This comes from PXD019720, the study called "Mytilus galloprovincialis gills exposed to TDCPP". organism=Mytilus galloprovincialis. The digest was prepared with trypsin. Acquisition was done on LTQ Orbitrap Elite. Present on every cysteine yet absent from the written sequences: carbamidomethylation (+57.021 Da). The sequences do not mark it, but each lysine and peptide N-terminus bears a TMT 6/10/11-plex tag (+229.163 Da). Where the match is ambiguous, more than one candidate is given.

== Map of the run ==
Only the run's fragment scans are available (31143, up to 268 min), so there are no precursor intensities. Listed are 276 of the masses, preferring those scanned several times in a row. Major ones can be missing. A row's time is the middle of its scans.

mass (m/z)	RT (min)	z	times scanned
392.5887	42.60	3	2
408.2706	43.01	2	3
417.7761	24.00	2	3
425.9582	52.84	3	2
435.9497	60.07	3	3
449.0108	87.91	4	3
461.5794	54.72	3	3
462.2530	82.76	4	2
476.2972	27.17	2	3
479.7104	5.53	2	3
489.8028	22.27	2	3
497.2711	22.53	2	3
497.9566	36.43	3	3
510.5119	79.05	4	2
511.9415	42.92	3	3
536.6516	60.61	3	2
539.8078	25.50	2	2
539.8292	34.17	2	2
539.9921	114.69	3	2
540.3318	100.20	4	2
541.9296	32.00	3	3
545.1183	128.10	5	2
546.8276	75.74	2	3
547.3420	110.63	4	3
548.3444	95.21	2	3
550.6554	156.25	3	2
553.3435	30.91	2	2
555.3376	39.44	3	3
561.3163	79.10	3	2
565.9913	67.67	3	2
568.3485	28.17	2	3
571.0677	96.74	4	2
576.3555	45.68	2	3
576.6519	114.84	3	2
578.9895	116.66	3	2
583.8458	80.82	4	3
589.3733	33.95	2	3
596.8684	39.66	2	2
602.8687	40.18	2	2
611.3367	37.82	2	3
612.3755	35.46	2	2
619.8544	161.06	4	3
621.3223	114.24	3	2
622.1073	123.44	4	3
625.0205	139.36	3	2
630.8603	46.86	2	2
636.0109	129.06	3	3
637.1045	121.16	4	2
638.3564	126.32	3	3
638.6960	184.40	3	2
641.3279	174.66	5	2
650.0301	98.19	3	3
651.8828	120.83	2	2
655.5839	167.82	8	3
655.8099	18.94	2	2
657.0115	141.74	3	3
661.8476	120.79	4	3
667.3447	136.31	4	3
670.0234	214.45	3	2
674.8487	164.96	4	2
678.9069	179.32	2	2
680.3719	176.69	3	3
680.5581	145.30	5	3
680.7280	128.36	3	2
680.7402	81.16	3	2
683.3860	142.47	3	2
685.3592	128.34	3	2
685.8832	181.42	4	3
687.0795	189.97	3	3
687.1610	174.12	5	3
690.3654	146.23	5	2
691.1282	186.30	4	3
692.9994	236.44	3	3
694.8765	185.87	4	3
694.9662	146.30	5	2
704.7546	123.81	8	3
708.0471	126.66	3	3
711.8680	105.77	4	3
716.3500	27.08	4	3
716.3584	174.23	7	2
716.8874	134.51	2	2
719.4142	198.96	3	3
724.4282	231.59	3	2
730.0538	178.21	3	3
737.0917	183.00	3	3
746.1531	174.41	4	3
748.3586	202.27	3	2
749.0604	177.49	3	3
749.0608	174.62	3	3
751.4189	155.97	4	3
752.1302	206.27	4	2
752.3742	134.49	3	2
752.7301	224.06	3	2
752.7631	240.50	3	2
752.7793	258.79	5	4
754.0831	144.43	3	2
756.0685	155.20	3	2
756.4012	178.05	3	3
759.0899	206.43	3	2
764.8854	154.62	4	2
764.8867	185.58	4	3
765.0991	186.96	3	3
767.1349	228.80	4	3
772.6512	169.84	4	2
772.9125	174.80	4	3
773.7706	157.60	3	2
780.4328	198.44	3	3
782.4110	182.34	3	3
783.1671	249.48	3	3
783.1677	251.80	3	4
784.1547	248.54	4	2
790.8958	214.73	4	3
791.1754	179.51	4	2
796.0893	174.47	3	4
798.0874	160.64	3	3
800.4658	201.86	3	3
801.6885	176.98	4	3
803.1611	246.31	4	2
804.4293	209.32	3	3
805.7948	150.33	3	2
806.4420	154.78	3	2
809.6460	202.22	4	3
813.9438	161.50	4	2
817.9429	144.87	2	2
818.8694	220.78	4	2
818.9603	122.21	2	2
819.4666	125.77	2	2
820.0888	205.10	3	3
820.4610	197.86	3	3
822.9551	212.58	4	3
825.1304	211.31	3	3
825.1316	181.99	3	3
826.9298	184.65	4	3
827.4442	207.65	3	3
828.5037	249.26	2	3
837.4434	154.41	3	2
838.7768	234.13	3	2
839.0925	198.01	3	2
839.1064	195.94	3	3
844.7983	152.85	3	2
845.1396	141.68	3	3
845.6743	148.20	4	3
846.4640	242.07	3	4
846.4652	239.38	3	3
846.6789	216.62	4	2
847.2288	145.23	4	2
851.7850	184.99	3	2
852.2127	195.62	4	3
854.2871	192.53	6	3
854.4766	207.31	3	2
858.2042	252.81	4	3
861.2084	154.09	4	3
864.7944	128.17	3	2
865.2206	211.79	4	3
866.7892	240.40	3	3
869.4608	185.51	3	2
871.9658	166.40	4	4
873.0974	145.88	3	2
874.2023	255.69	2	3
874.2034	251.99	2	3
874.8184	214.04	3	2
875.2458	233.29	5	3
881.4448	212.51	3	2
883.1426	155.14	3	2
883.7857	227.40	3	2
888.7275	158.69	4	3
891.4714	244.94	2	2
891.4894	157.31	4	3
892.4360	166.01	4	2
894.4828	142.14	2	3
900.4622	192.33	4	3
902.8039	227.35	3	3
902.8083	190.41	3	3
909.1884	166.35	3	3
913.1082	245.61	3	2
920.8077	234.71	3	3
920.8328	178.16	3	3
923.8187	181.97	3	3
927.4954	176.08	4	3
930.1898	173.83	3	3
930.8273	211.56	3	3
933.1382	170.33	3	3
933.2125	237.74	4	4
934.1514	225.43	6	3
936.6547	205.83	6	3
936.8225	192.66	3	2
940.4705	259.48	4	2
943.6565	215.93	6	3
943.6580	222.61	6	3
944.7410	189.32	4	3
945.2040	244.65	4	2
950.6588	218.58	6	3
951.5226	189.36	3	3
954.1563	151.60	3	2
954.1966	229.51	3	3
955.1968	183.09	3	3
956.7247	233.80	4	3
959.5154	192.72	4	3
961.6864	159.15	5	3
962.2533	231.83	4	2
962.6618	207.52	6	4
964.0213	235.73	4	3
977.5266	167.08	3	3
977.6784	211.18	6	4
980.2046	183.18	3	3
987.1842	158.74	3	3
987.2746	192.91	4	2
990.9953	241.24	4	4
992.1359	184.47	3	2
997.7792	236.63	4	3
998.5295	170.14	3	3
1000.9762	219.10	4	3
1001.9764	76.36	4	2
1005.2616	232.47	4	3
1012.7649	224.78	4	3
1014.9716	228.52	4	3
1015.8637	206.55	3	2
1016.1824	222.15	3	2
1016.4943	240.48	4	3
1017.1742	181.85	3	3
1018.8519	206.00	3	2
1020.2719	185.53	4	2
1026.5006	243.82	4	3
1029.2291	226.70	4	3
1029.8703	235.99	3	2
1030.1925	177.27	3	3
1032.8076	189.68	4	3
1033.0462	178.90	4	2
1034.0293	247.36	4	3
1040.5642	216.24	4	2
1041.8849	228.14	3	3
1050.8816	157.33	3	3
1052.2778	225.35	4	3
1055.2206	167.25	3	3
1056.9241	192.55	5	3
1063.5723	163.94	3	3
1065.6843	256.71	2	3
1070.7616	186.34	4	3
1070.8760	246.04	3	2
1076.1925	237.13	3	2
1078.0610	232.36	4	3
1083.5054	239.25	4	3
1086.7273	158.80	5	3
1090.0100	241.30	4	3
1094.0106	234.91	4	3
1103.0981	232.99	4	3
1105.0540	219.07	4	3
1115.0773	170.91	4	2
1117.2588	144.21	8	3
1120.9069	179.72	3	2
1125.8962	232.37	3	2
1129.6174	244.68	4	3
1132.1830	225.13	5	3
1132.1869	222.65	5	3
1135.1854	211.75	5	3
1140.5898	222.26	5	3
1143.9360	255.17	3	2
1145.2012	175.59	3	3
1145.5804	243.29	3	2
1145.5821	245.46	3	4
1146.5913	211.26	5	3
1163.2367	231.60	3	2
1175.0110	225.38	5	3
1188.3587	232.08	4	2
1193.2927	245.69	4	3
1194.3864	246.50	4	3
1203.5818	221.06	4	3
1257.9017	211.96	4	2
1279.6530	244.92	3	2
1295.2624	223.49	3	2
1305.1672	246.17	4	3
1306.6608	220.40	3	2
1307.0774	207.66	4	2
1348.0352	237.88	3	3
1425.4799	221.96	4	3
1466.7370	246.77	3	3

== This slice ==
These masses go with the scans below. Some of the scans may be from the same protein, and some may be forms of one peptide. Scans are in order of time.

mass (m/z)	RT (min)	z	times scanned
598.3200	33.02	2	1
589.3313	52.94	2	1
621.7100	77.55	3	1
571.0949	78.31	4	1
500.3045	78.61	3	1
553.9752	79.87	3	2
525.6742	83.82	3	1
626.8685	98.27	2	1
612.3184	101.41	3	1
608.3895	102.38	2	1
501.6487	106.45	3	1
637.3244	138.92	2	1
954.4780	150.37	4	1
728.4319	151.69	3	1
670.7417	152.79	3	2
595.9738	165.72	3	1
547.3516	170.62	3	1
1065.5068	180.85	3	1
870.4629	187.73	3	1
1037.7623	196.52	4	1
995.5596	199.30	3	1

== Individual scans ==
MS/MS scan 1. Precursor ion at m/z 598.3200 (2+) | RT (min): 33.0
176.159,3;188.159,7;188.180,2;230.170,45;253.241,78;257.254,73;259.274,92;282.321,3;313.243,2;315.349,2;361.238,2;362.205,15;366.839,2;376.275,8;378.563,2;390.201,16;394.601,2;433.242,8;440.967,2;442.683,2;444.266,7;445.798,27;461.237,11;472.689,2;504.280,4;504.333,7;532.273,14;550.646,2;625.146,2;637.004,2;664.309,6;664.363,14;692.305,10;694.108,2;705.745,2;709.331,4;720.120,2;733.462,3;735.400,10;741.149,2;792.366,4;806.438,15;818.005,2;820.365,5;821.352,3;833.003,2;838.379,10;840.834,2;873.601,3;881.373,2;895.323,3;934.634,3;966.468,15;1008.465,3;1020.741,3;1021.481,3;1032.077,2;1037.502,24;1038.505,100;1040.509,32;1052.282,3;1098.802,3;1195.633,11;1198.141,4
Call: CAAGCAK
Probability correct: 50%
Other candidates: CAACGAK - 40%
These differ by one swap of neighbours.
Source protein: Agrin (MGAL_10B008152, A0A8B6CGN0), if the peptide is right
Peak labels for the first candidate: 230.170 tag ion, 390.201 b1, 806.438 y6, 362.205 a1, 532.273 b3, 664.363 y4, 461.237 b2, 1195.633 p, 735.400 y5, 433.242 a2, 376.275 y1, 820.365 b6, 792.366 a6, 504.280 a3

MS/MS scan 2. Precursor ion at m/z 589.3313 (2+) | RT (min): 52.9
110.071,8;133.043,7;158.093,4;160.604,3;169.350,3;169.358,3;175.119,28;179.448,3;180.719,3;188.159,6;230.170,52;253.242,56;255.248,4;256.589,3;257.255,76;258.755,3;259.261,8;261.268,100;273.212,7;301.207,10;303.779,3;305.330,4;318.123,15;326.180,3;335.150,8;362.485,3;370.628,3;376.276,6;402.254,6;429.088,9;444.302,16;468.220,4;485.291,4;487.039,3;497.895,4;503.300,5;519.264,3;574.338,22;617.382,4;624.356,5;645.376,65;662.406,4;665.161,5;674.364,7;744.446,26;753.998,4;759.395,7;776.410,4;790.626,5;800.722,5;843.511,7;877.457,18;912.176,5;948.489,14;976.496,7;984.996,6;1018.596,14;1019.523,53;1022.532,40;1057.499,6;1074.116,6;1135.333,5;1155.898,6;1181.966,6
Call: ATTAAVVCR
Probability correct: 99%
Source protein: Neurotrypsin (MGAL_10B057849, A0A8B6BJU2)
Peak labels: 645.376 b5, 230.170 tag ion, 175.119 y1, 744.446 b6, 574.338 b4, 877.457 y8, 318.123 y2-17, 301.207 b1, 335.150 y2, 133.043 imm(C(cam)), 273.212 a1, 843.511 b7, 402.254 b2, 503.300 b3, 617.382 a5, 485.291 b3-18, 776.410 y7, 158.093 y1-17

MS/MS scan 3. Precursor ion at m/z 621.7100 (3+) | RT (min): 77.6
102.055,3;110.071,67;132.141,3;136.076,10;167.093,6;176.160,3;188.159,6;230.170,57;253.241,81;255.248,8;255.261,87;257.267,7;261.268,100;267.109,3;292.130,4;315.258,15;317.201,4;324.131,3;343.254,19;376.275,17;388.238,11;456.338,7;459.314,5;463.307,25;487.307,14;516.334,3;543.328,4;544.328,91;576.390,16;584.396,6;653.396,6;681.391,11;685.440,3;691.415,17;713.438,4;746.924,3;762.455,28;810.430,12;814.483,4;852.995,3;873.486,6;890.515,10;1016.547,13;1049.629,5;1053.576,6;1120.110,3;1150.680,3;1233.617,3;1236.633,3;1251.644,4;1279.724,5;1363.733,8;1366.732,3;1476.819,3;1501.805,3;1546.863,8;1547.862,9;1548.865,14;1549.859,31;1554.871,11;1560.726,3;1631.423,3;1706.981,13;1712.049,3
Call: LIQETSDNKK
Probability correct: 90%
Source protein: Dynein heavy chain, axonemal (MGAL_10B089675, A0A8B6FDU3)
Peak labels: 230.170 tag ion, 343.254 b1, 376.275 y1, 315.258 a1, 1016.547 b7, 456.338 b2, 584.396 b3, 1279.724 y7, 1049.629 y5, 814.483 b5, 713.438 b4, 685.440 a4, 1150.680 y6, 102.055 imm(E)
Probable second peptide in the scan: SAVGHEYQADLSK, 3+, precursor 621.67. Ions: 388.238 b2, 463.307 y2, 487.307 b3, 544.328 b4, 576.390 y3, 681.391 b5, 691.415 y4, 762.455 y5, 810.430 b6, 890.515 y6, 1053.576 y7

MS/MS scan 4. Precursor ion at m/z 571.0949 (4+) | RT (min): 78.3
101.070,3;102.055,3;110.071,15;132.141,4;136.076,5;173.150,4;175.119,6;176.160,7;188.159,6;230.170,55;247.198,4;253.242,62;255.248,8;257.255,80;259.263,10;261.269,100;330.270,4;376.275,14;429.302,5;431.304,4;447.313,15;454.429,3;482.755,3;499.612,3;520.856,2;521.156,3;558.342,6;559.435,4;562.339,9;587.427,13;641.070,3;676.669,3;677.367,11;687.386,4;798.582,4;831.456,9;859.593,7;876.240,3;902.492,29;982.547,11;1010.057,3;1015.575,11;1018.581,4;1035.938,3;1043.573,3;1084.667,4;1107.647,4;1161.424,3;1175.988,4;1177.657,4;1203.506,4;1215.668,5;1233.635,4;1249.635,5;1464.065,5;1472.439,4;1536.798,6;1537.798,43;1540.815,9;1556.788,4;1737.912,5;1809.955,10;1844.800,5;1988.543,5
Call: KPASELYKDDAK
Probability correct: 90%
Source protein: Transglutaminase-like domain-containing protein (MGAL_10B060669, A0A8B6EUR9)
Peak labels: 230.170 tag ion, 447.313 y2, 376.275 y1, 587.427 b1, 677.367 y4, 562.339 y3, 136.076 imm(Y), 429.302 y2-18, 559.435 a1, 1084.667 b6, 102.055 imm(E)

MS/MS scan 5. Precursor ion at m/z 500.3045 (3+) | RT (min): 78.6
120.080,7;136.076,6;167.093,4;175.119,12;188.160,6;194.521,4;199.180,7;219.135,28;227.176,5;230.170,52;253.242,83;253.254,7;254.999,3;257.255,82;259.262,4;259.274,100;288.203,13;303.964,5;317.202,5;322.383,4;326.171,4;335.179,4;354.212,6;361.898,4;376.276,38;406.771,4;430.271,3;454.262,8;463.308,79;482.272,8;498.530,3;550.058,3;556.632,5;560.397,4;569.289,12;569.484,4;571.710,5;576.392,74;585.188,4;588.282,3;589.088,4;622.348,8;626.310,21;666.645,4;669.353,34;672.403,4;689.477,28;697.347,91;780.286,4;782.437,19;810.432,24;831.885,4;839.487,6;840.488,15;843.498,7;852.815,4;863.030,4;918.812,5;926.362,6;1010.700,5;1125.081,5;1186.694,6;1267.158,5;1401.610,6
Call: SHDGAIIISK
Probability correct: 99%
Source protein: Transglutaminase-like domain-containing protein (MGAL_10B060669, A0A8B6EUR9)
Peak labels: 697.347 b5, 463.308 y2, 576.392 y3, 230.170 tag ion, 376.276 y1, 669.353 a5, 689.477 y4, 810.432 b6, 626.310 b4, 782.437 a6, 569.289 b3, 454.262 b2, 317.202 b1

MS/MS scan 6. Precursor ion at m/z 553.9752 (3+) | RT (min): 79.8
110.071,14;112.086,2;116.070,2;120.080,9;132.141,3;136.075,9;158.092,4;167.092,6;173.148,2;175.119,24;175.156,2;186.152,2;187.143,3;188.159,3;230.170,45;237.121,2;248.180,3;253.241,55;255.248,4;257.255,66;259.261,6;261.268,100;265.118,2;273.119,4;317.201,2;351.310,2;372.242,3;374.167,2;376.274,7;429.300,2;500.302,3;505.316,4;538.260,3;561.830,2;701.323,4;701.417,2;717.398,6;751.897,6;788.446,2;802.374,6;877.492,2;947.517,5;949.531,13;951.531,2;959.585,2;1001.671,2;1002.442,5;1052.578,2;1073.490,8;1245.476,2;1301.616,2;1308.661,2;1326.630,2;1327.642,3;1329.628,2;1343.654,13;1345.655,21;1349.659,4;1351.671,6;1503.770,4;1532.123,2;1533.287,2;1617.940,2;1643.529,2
Call: KAAETYFTDR
Probability correct: 99%
Source protein: Collagen, type XVIII, alpha (MGAL_10B039461, A0A8B6F7Q1)
Peak labels: 230.170 tag ion, 175.119 y1, 136.075 imm(Y), 120.080 imm(F), 1073.490 y9, 802.374 y6, 1002.442 y8, 158.092 y1-17, 701.323 y5, 273.119 y2-17, 538.260 y4, 959.585 b5, 112.086 imm(R-17), 561.830 b6^2, 374.167 y3-17

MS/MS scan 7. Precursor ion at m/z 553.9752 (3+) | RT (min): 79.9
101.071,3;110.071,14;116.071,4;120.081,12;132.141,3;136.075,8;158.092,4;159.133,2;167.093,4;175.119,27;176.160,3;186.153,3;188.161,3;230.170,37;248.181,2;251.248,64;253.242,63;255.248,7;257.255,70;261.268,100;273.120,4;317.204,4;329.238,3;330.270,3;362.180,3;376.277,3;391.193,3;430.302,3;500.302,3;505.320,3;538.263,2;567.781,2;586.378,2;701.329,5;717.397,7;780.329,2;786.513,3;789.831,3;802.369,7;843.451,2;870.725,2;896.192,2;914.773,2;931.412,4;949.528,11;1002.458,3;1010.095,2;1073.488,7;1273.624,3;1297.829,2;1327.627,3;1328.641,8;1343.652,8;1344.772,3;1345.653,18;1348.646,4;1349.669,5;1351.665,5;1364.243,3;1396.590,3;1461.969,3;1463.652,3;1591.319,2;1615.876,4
The same precursor as scan 6 and at about the same time. The peaks in common include scan 6's y1, y4, y5, y6, y8 and y9.
Call: KAAETYFTDR
Probability correct: 90%
Source protein: Collagen, type XVIII, alpha (MGAL_10B039461, A0A8B6F7Q1)
Peak labels: 230.170 tag ion, 175.119 y1, 120.081 imm(F), 136.075 imm(Y), 802.369 y6, 1073.488 y9, 701.329 y5, 158.092 y1-17, 273.120 y2-17, 931.412 y7, 391.193 y3, 1002.458 y8, 538.263 y4

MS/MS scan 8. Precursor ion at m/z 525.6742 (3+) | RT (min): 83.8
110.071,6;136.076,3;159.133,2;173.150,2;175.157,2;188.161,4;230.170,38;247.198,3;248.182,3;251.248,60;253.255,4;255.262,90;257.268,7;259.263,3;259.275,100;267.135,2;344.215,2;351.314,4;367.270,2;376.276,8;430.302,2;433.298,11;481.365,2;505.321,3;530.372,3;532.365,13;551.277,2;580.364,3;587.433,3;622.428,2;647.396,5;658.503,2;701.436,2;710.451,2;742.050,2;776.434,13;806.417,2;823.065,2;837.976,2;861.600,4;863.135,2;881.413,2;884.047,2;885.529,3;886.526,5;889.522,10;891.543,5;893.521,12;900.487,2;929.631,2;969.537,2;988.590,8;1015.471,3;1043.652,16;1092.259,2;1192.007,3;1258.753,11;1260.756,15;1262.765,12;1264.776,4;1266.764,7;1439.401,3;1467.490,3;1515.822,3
Call: KVIEDVGK
Probability correct: 99%
Source protein: L-xylulose reductase (MGAL_10B008773, A0A8B6BZB0)
Peak labels: 230.170 tag ion, 1043.652 b5, 776.434 y5, 532.365 y3, 433.298 y2, 889.522 y6, 988.590 y7, 376.276 y1, 647.396 y4, 587.433 b1, 658.503 a2

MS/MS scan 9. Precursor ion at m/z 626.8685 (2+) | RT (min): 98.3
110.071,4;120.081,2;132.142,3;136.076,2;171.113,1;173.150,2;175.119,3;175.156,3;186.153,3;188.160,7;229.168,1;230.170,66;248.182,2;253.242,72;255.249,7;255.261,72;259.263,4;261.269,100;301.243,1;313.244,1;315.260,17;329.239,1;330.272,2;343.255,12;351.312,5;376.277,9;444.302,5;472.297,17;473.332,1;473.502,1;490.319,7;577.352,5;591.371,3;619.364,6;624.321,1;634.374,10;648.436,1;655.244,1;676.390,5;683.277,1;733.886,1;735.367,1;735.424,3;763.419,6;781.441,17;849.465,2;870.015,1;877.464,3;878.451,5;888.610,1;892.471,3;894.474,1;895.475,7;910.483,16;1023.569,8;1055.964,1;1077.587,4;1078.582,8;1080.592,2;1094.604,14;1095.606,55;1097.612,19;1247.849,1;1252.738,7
Call: IEFGSNK
Probability correct: 99%
Source protein: Dynein heavy chain, axonemal (MGAL_10B089675, A0A8B6FDU3)
Peak labels: 230.170 tag ion, 315.260 a1, 472.297 b2, 781.441 y5, 910.483 y6, 343.255 b1, 634.374 y4, 376.277 y1, 490.319 y2, 1252.738 p, 763.419 b5, 619.364 b3, 577.352 y3, 676.390 b4, 444.302 a2, 892.471 y6-18, 591.371 a3, 735.424 a5, 877.464 b6, 120.081 imm(F), 849.465 a6

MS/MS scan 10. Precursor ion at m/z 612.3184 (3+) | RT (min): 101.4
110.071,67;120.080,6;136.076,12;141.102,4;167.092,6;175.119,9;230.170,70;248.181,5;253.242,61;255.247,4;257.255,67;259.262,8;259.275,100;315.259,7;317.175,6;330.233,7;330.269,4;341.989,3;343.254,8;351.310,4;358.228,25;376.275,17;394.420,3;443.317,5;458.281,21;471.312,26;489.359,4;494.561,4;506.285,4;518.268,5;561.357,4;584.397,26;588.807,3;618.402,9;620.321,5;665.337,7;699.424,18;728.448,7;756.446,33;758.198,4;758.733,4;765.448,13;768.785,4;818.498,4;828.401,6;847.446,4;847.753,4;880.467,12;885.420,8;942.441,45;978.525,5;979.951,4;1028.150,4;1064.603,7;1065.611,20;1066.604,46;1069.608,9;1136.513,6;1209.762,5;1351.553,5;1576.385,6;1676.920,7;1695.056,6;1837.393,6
Call: QLLN[+0.9840]GHGGYFNTQR
Probability correct: 90%
Source protein: Collagen, type XVIII, alpha (MGAL_10B039461, A0A8B6F7Q1)
Peak labels: 230.170 tag ion, 110.071 imm(H), 942.441 y8, 756.446 b5, 584.397 b3, 471.312 b2, 358.228 b1, 699.424 b4, 136.076 imm(Y), 175.119 y1, 885.420 y7, 728.448 a5, 665.337 y5, 330.233 a1, 828.401 y6, 1136.513 y10, 120.080 imm(F), 518.268 y4, 443.317 a2

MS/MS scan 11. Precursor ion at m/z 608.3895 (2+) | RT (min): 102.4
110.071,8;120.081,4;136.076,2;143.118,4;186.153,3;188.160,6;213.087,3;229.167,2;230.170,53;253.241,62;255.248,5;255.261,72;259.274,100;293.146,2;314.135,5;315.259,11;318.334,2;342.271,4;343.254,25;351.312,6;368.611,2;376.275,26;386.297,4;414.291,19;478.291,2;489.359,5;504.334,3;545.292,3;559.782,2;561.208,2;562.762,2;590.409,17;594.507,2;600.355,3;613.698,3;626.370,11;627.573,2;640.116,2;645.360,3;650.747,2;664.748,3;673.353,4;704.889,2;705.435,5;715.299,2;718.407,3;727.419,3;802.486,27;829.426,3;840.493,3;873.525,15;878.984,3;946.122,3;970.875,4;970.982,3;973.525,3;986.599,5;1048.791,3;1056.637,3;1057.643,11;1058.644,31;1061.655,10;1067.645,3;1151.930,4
Call: LAPDTLK
Probability correct: 99%
Source protein: Dynein heavy chain, axonemal (MGAL_10B089675, A0A8B6FDU3)
Peak labels: 230.170 tag ion, 802.486 y5, 376.275 y1, 343.254 b1, 414.291 b2, 590.409 y3, 873.525 y6, 315.259 a1, 626.370 b4, 705.435 y4, 489.359 y2, 314.135 int PDT, 386.297 a2, 727.419 b5

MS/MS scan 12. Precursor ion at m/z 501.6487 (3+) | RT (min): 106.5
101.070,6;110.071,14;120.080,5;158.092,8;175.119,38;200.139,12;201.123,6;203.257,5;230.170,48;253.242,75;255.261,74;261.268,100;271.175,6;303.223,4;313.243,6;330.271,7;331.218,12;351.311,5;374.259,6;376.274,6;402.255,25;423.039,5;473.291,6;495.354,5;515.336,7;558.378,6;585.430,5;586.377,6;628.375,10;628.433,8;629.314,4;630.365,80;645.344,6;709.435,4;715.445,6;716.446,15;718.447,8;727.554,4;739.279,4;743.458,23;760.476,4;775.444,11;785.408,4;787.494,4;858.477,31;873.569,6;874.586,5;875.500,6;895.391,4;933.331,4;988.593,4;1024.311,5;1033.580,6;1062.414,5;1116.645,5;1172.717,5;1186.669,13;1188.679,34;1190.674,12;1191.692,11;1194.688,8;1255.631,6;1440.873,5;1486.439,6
Call: TALDIDKLR
Probability correct: 99%
Source protein: Dynein heavy chain, axonemal (MGAL_10B089675, A0A8B6FDU3)
Peak labels: 630.365 b4, 230.170 tag ion, 175.119 y1, 858.477 b6, 402.255 b2, 743.458 b5, 331.218 b1, 158.092 y1-17, 628.433 y3-17, 515.336 b3, 374.259 a2, 873.569 y5, 271.175 y2-17, 586.377 int IDK, 1172.717 y8, 988.593 y6, 760.476 y4, 303.223 a1

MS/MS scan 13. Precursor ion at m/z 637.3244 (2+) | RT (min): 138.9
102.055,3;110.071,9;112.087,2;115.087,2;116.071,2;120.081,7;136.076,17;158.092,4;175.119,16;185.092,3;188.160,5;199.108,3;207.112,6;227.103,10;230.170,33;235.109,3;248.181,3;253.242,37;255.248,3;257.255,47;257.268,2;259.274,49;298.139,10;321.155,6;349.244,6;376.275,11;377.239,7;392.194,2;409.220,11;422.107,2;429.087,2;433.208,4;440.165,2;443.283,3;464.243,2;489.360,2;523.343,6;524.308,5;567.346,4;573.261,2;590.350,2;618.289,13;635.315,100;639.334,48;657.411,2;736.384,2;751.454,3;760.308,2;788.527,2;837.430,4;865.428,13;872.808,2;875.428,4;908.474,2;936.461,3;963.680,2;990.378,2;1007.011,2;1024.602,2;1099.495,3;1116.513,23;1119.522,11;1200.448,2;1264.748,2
Call: FFDPEAYR
Probability correct: 99%
Source protein: Proline iminopeptidase (MGAL_10B006652, A0A8B6FIV8)
Peak labels: 635.315 y5, 639.334 b3, 230.170 tag ion, 136.076 imm(Y), 175.119 y1, 618.289 y5-17, 865.428 b5, 409.220 y3, 298.139 int PEA, 227.103 int PE, 120.081 imm(F), 377.239 b1, 321.155 y2-17, 207.112 int AY-28, 349.244 a1, 524.308 b2, 158.092 y1-17, 837.430 a5, 235.109 int AY, 199.108 int PE-28, 936.461 b6, 102.055 imm(E), 392.194 y3-17, 908.474 a6, 736.384 b4, 112.087 imm(R-17)

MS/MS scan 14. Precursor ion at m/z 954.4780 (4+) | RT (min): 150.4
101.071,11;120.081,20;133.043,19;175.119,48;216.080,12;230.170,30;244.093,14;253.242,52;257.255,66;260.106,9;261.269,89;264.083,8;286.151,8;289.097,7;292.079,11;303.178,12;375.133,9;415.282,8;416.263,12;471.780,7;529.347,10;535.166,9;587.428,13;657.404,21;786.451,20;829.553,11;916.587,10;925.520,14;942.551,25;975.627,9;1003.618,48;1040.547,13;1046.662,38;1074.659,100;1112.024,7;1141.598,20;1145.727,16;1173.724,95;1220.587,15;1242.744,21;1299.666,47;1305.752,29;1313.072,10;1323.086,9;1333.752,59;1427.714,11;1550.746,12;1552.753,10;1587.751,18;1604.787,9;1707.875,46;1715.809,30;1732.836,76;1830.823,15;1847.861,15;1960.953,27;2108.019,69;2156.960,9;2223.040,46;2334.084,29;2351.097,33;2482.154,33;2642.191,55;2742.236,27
Call: KLESSAVCMQDFLDQCQGTTDREQLLQR
Probability correct: 99%
Source protein: DUF19 domain-containing protein (MGAL_10B091077, A0A8B6C044)
Peak labels: 1074.659 b6, 1173.724 b7, 1732.836 y14, 2108.019 y17, 1333.752 b8, 2642.191 y21, 1003.618 b5, 175.119 y1, 1299.666 y11-17, 2223.040 y18, 1707.875 b11, 1046.662 a6, 2351.097 y19, 2482.154 y20, 230.170 tag ion, 1715.809 y14-17, 2334.084 y19-17, 1960.953 y16, 942.551 y7, 657.404 y5, 1141.598 y9-17, 120.081 imm(F), 786.451 y6, 133.043 imm(C(cam)), 1587.751 y13-17, 1145.727 a7, 1847.861 y15, 1830.823 y15-17, 244.093 int QD, 925.520 y7-17, 1040.547 y8-17, 587.428 b1, 303.178 y2, 416.263 y3, 292.079 int CM, 101.071 imm(Q), 829.553 b3, 1427.714 y12-17, 1313.072 y21-17^2, 916.587 b4, 529.347 y4, 375.133 int MQD, 535.166 int CMQD, 975.627 a5, 260.106 int VC, 1604.787 y13, 264.083 int CM-28, 415.282 b3^2, 286.151 y2-17, 289.097 int QC, 1112.024 y18^2, 471.780 y7^2

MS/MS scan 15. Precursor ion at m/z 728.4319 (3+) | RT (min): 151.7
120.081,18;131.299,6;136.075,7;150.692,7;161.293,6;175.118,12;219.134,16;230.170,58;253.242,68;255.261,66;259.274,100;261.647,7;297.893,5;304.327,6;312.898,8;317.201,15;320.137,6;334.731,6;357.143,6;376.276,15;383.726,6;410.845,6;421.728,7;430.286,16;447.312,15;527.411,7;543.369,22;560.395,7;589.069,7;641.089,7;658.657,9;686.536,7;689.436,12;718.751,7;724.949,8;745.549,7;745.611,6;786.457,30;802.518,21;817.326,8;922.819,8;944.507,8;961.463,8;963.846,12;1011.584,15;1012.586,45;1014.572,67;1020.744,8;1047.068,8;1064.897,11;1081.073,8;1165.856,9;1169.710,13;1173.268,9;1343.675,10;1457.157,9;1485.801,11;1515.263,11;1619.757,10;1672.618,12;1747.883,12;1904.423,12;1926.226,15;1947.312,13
Call: SLIGADIDPNRLELAK
Probability correct: 99%
Source protein: Enoyl reductase (ER) domain-containing protein (MGAL_10B049212, A0A8B6FNZ7)
Peak labels: 1014.572 b8, 230.170 tag ion, 786.457 b6, 543.369 b3, 802.518 y5, 430.286 b2, 376.276 y1, 317.201 b1, 447.312 y2, 1169.710 y8, 689.436 y4, 560.395 y3

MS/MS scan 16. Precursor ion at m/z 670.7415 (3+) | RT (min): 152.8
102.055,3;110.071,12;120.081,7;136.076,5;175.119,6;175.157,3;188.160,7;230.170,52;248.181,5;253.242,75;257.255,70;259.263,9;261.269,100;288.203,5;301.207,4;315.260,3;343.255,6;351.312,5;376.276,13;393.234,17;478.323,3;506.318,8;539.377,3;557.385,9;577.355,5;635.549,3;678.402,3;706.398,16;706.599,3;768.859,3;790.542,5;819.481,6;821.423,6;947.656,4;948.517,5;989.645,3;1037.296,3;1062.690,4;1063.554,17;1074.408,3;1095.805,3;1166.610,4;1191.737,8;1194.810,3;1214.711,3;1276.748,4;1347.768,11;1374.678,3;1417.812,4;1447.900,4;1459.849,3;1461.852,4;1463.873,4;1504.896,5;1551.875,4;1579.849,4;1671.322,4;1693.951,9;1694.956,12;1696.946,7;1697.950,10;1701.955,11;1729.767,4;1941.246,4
Call: YIAELEDTLKK
Probability correct: 99%
Source protein: Rab GTPase-binding effector protein 1 (MGAL_10B074989, A0A8B6DWK0)
Peak labels: 230.170 tag ion, 1063.554 b7, 393.234 b1, 706.398 b4, 376.276 y1, 1191.737 y6, 506.318 b2, 819.481 b5, 948.517 b6, 1504.896 y9, 136.076 imm(Y), 577.355 b3, 1062.690 y5, 102.055 imm(E), 478.323 a2, 678.402 a4

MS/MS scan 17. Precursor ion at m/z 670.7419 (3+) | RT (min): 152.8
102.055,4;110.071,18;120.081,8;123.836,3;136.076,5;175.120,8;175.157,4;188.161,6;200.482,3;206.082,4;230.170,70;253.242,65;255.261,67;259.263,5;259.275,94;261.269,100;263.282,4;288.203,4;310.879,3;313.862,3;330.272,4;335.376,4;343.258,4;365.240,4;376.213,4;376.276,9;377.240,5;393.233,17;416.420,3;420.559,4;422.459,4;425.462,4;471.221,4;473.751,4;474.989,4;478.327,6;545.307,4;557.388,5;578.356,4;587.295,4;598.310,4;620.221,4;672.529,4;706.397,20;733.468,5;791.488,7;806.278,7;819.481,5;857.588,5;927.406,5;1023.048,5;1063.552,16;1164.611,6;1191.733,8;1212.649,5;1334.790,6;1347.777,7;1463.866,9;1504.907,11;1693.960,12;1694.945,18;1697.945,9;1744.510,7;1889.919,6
The same precursor as scan 16 and at about the same time. The peaks in common include scan 16's b1, b4, b5, b7, y1, y6 and y9.
Call: YIAELEDTLKK
Probability correct: 90%
Source protein: Rab GTPase-binding effector protein 1 (MGAL_10B074989, A0A8B6DWK0)
Peak labels: 230.170 tag ion, 706.397 b4, 393.233 b1, 1063.552 b7, 1504.907 y9, 376.276 y1, 1191.733 y6, 791.488 a5, 478.327 a2, 136.076 imm(Y), 819.481 b5, 365.240 a1, 102.055 imm(E)

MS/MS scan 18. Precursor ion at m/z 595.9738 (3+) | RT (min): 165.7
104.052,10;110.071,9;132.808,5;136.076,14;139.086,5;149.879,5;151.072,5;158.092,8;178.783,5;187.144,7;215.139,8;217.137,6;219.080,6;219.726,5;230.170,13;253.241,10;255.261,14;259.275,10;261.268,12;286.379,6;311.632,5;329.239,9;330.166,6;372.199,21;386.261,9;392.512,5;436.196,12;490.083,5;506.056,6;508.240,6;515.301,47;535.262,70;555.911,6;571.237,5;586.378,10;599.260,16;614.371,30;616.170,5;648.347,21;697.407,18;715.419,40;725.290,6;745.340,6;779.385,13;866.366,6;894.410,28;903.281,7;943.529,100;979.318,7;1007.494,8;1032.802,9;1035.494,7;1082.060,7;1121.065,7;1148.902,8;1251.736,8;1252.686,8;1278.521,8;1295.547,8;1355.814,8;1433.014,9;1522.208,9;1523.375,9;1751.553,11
Call: VGEVTLDMIYGGM[+15.9949]R
Probability correct: 99%
Source protein: Citrate synthase (MGAL_10B048303, A0A8B6C153)
Peak labels: 943.529 b7, 535.262 y5-64, 515.301 b3, 715.419 b5, 614.371 b4, 894.410 y8-64, 648.347 y6-64, 372.199 y4-64, 697.407 b5-18, 599.260 y5, 136.076 imm(Y), 230.170 tag ion, 779.385 y7-64, 436.196 y4, 104.052 imm(M), 586.378 a4, 329.239 b1, 386.261 b2, 158.092 y1-17, 1007.494 y9-64, 330.166 int EVT

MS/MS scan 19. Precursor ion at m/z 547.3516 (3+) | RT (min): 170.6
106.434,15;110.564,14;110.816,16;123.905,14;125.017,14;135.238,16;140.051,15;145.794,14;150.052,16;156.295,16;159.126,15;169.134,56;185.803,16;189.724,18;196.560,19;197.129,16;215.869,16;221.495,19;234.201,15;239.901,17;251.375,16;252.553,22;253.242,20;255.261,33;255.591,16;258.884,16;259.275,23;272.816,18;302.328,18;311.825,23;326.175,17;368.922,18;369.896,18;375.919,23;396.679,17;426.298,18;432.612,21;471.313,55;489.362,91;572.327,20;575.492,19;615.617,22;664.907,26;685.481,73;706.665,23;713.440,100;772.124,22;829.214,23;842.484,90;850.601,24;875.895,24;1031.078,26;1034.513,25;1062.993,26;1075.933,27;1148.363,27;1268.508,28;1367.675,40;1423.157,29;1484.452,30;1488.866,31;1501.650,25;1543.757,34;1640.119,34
Call: QLIEELPVLK
Probability correct: 98%
Source protein: Dynein heavy chain, axonemal (MGAL_10B089675, A0A8B6FDU3)
Peak labels: 713.440 b4, 489.362 y2, 842.484 b5, 685.481 y4, 471.313 b2

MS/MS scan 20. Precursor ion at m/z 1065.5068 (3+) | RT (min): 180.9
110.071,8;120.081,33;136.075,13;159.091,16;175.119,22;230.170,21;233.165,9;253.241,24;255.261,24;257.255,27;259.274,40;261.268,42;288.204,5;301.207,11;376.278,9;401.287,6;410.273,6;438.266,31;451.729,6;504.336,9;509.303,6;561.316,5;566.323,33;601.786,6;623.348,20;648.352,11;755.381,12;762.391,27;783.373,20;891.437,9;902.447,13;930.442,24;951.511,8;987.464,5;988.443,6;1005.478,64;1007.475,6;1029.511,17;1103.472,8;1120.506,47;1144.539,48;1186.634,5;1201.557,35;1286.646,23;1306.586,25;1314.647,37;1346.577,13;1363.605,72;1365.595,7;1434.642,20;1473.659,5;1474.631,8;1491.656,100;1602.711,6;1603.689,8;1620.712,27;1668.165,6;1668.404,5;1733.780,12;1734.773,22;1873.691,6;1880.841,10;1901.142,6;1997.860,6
Call: AHQGCFVDGLFLEGAGWDNENSCLIR
Probability correct: 99%
Source protein: Dynein heavy chain, axonemal (MGAL_10B089675, A0A8B6FDU3)
Peak labels: 1491.656 y13, 1363.605 y11, 1005.478 y8, 1144.539 b8, 1120.506 y9, 1314.647 b10, 1201.557 b9, 120.081 imm(F), 566.323 b3, 438.266 b2, 1620.712 y14, 762.391 y6, 1306.586 y10, 930.442 b6, 1286.646 a10, 1734.773 y15 isotope, 175.119 y1, 230.170 tag ion, 1434.642 y12, 623.348 b4, 783.373 b5, 1029.511 b7, 159.091 imm(W), 1346.577 y11-17, 902.447 a6, 755.381 a5, 1733.780 y15, 648.352 y5, 301.207 b1, 1880.841 y16, 891.437 y7, 110.071 imm(H), 1603.689 y14-17, 1103.472 y9-17, 1474.631 y13-17, 988.443 y8-17, 401.287 y3, 410.273 a2, 1602.711 y14-18, 987.464 y8-18, 561.316 y4, 1473.659 y13-18, 288.204 y2

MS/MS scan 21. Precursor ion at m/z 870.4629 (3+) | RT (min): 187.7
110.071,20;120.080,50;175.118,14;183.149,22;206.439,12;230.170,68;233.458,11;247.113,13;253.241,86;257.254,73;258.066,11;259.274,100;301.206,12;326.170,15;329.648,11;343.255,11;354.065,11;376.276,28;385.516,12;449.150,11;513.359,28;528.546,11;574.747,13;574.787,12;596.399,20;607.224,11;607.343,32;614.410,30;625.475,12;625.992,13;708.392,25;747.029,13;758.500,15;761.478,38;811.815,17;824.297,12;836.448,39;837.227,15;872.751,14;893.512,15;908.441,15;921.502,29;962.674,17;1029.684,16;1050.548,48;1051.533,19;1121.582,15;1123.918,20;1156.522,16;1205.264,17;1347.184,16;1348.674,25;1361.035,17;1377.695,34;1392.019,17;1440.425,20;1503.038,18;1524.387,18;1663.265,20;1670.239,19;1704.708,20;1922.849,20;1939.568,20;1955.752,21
Call: AIVTFCEPIDIGDIQTACK
Probability correct: 99%
Source protein: Poly [ADP-ribose] polymerase (MGAL_10B017443, A0A8B6C640)
Peak labels: 230.170 tag ion, 120.080 imm(F), 1050.548 b7, 836.448 y5, 761.478 b5, 607.343 y3, 614.410 b4, 921.502 b6, 513.359 b3, 376.276 y1, 708.392 y4, 596.399 b4-18, 893.512 a6, 1121.582 y8, 326.170 int PID, 301.206 b1

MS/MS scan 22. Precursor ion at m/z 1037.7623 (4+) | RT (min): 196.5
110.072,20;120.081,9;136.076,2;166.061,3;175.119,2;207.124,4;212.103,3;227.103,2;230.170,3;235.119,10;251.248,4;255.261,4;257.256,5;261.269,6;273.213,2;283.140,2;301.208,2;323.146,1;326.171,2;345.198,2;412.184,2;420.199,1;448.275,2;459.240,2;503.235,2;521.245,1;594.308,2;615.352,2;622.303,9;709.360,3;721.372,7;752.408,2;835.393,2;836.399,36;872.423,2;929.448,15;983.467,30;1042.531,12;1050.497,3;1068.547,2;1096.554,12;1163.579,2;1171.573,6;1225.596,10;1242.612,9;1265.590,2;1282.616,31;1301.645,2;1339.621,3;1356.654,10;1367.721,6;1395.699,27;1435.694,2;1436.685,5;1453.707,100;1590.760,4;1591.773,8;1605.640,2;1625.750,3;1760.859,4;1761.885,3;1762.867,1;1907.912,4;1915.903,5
Call: DNYVDFIEGLPHANTPEVFGLHPNAEIGYYTQAAR
Probability correct: 99%
Source protein: Dynein heavy chain, axonemal (MGAL_10B089675, A0A8B6FDU3)
Peak labels: 1453.707 y13, 836.399 b5, 1282.616 b9, 983.467 b6, 1395.699 b10, 110.072 imm(H), 929.448 y8, 1042.531 y9, 1096.554 b7, 1225.596 b8, 1356.654 y12, 235.119 int PH, 622.303 b3, 120.081 imm(F), 1242.612 y11, 1591.773 y14 isotope, 721.372 b4, 1171.573 y10, 1436.685 y13-17, 207.124 int PH-28, 1590.760 y14, 1760.859 y16, 709.360 y6, 230.170 tag ion, 212.103 int PN, 1339.621 y12-17, 412.184 int PNAE, 459.240 b2, 175.119 y1, 1435.694 y13-18, 1301.645 b33^3, 136.076 imm(Y), 227.103 int PE, 283.140 int PNA, 594.308 a3, 345.198 b1, 326.171 int PEV, 1265.590 b9-17, 872.423 y7, 420.199 int PHAN, 521.245 int PHANT, 323.146 int HAN

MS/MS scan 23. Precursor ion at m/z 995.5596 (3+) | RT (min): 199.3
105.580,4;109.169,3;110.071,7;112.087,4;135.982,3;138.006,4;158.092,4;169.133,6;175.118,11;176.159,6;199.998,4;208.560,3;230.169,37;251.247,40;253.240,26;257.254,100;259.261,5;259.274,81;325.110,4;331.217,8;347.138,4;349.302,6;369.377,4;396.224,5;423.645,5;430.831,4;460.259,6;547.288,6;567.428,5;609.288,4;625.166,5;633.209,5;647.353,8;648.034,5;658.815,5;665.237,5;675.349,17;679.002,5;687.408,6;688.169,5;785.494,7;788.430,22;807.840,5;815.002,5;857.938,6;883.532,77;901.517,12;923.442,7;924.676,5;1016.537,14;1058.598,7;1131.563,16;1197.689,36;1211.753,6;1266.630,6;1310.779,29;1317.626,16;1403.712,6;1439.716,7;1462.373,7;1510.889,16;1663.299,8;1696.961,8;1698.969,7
Call: TESQLLDDADKLSNIPVTIIQGR
Probability correct: 99%
Source protein: Proline iminopeptidase (MGAL_10B006652, A0A8B6FIV8)
Peak labels: 883.532 y8, 230.169 tag ion, 1197.689 y11, 1310.779 y12, 788.430 b5, 675.349 b4, 1131.563 b8, 1317.626 b10, 1016.537 b7, 901.517 b6, 175.118 y1, 331.217 b1, 647.353 a4, 460.259 b2, 547.288 b3, 687.408 y6, 158.092 y1-17, 112.087 imm(R-17)

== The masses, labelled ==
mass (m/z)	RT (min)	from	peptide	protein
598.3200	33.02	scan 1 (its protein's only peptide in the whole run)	CAAGCAK (uncertain)	Agrin (A0A8B6CGN0), if the peptide is right (rests on one peptide)
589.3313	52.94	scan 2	ATTAAVVCR	Neurotrypsin (A0A8B6BJU2)
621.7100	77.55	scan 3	LIQETSDNKK	Dynein heavy chain, axonemal (A0A8B6FDU3)
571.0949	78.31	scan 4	KPASELYKDDAK	Transglutaminase-like domain-containing protein (A0A8B6EUR9)
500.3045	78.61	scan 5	SHDGAIIISK	Transglutaminase-like domain-containing protein (A0A8B6EUR9)
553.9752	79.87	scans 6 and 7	KAAETYFTDR	Collagen, type XVIII, alpha (A0A8B6F7Q1)
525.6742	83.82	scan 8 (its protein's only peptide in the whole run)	KVIEDVGK	L-xylulose reductase (A0A8B6BZB0) (rests on one peptide)
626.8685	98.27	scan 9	IEFGSNK	Dynein heavy chain, axonemal (A0A8B6FDU3)
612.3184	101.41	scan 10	QLLN[+0.9840]GHGGYFNTQR	Collagen, type XVIII, alpha (A0A8B6F7Q1)
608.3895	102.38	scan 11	LAPDTLK	Dynein heavy chain, axonemal (A0A8B6FDU3)
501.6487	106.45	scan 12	TALDIDKLR	Dynein heavy chain, axonemal (A0A8B6FDU3)
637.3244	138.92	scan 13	FFDPEAYR	Proline iminopeptidase (A0A8B6FIV8)
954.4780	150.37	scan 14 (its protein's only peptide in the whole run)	KLESSAVCMQDFLDQCQGTTDREQLLQR	DUF19 domain-containing protein (A0A8B6C044) (rests on one peptide)
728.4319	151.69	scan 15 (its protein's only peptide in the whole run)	SLIGADIDPNRLELAK	Enoyl reductase (ER) domain-containing protein (A0A8B6FNZ7) (rests on one peptide)
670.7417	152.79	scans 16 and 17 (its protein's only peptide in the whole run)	YIAELEDTLKK	Rab GTPase-binding effector protein 1 (A0A8B6DWK0) (rests on one peptide)
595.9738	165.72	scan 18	VGEVTLDMIYGGM[+15.9949]R	Citrate synthase (A0A8B6C153)
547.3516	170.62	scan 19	QLIEELPVLK	Dynein heavy chain, axonemal (A0A8B6FDU3)
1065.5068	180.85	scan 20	AHQGCFVDGLFLEGAGWDNENSCLIR	Dynein heavy chain, axonemal (A0A8B6FDU3)
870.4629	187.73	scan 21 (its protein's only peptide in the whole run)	AIVTFCEPIDIGDIQTACK	Poly [ADP-ribose] polymerase (A0A8B6C640) (rests on one peptide)
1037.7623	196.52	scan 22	DNYVDFIEGLPHANTPEVFGLHPNAEIGYYTQAAR	Dynein heavy chain, axonemal (A0A8B6FDU3)
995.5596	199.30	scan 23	TESQLLDDADKLSNIPVTIIQGR	Proline iminopeptidase (A0A8B6FIV8)

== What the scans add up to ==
- Scans 3, 9, 11, 12, 19, 20 and 22: 7 peptides of Dynein heavy chain, axonemal (MGAL_10B089675, A0A8B6FDU3). These scans cover residues 405-414, 464-472, 726-732, 967-1001, 1116-1122, 1199-1224 and 1229-1238 of its 1298 residues.
- Scans 4 and 5: 2 peptides of Transglutaminase-like domain-containing protein (MGAL_10B060669, A0A8B6EUR9). These scans cover residues 434-443 and 751-762 of its 1035 residues.
- Scans 6, 7 and 10: 2 peptides of Collagen, type XVIII, alpha (MGAL_10B039461, A0A8B6F7Q1). These scans cover residues 199-208 and 1402-1415 of its 1499 residues.
- Scans 13 and 23: 2 peptides of Proline iminopeptidase (MGAL_10B006652, A0A8B6FIV8). These scans cover residues 58-65 and 245-267 of its 318 residues.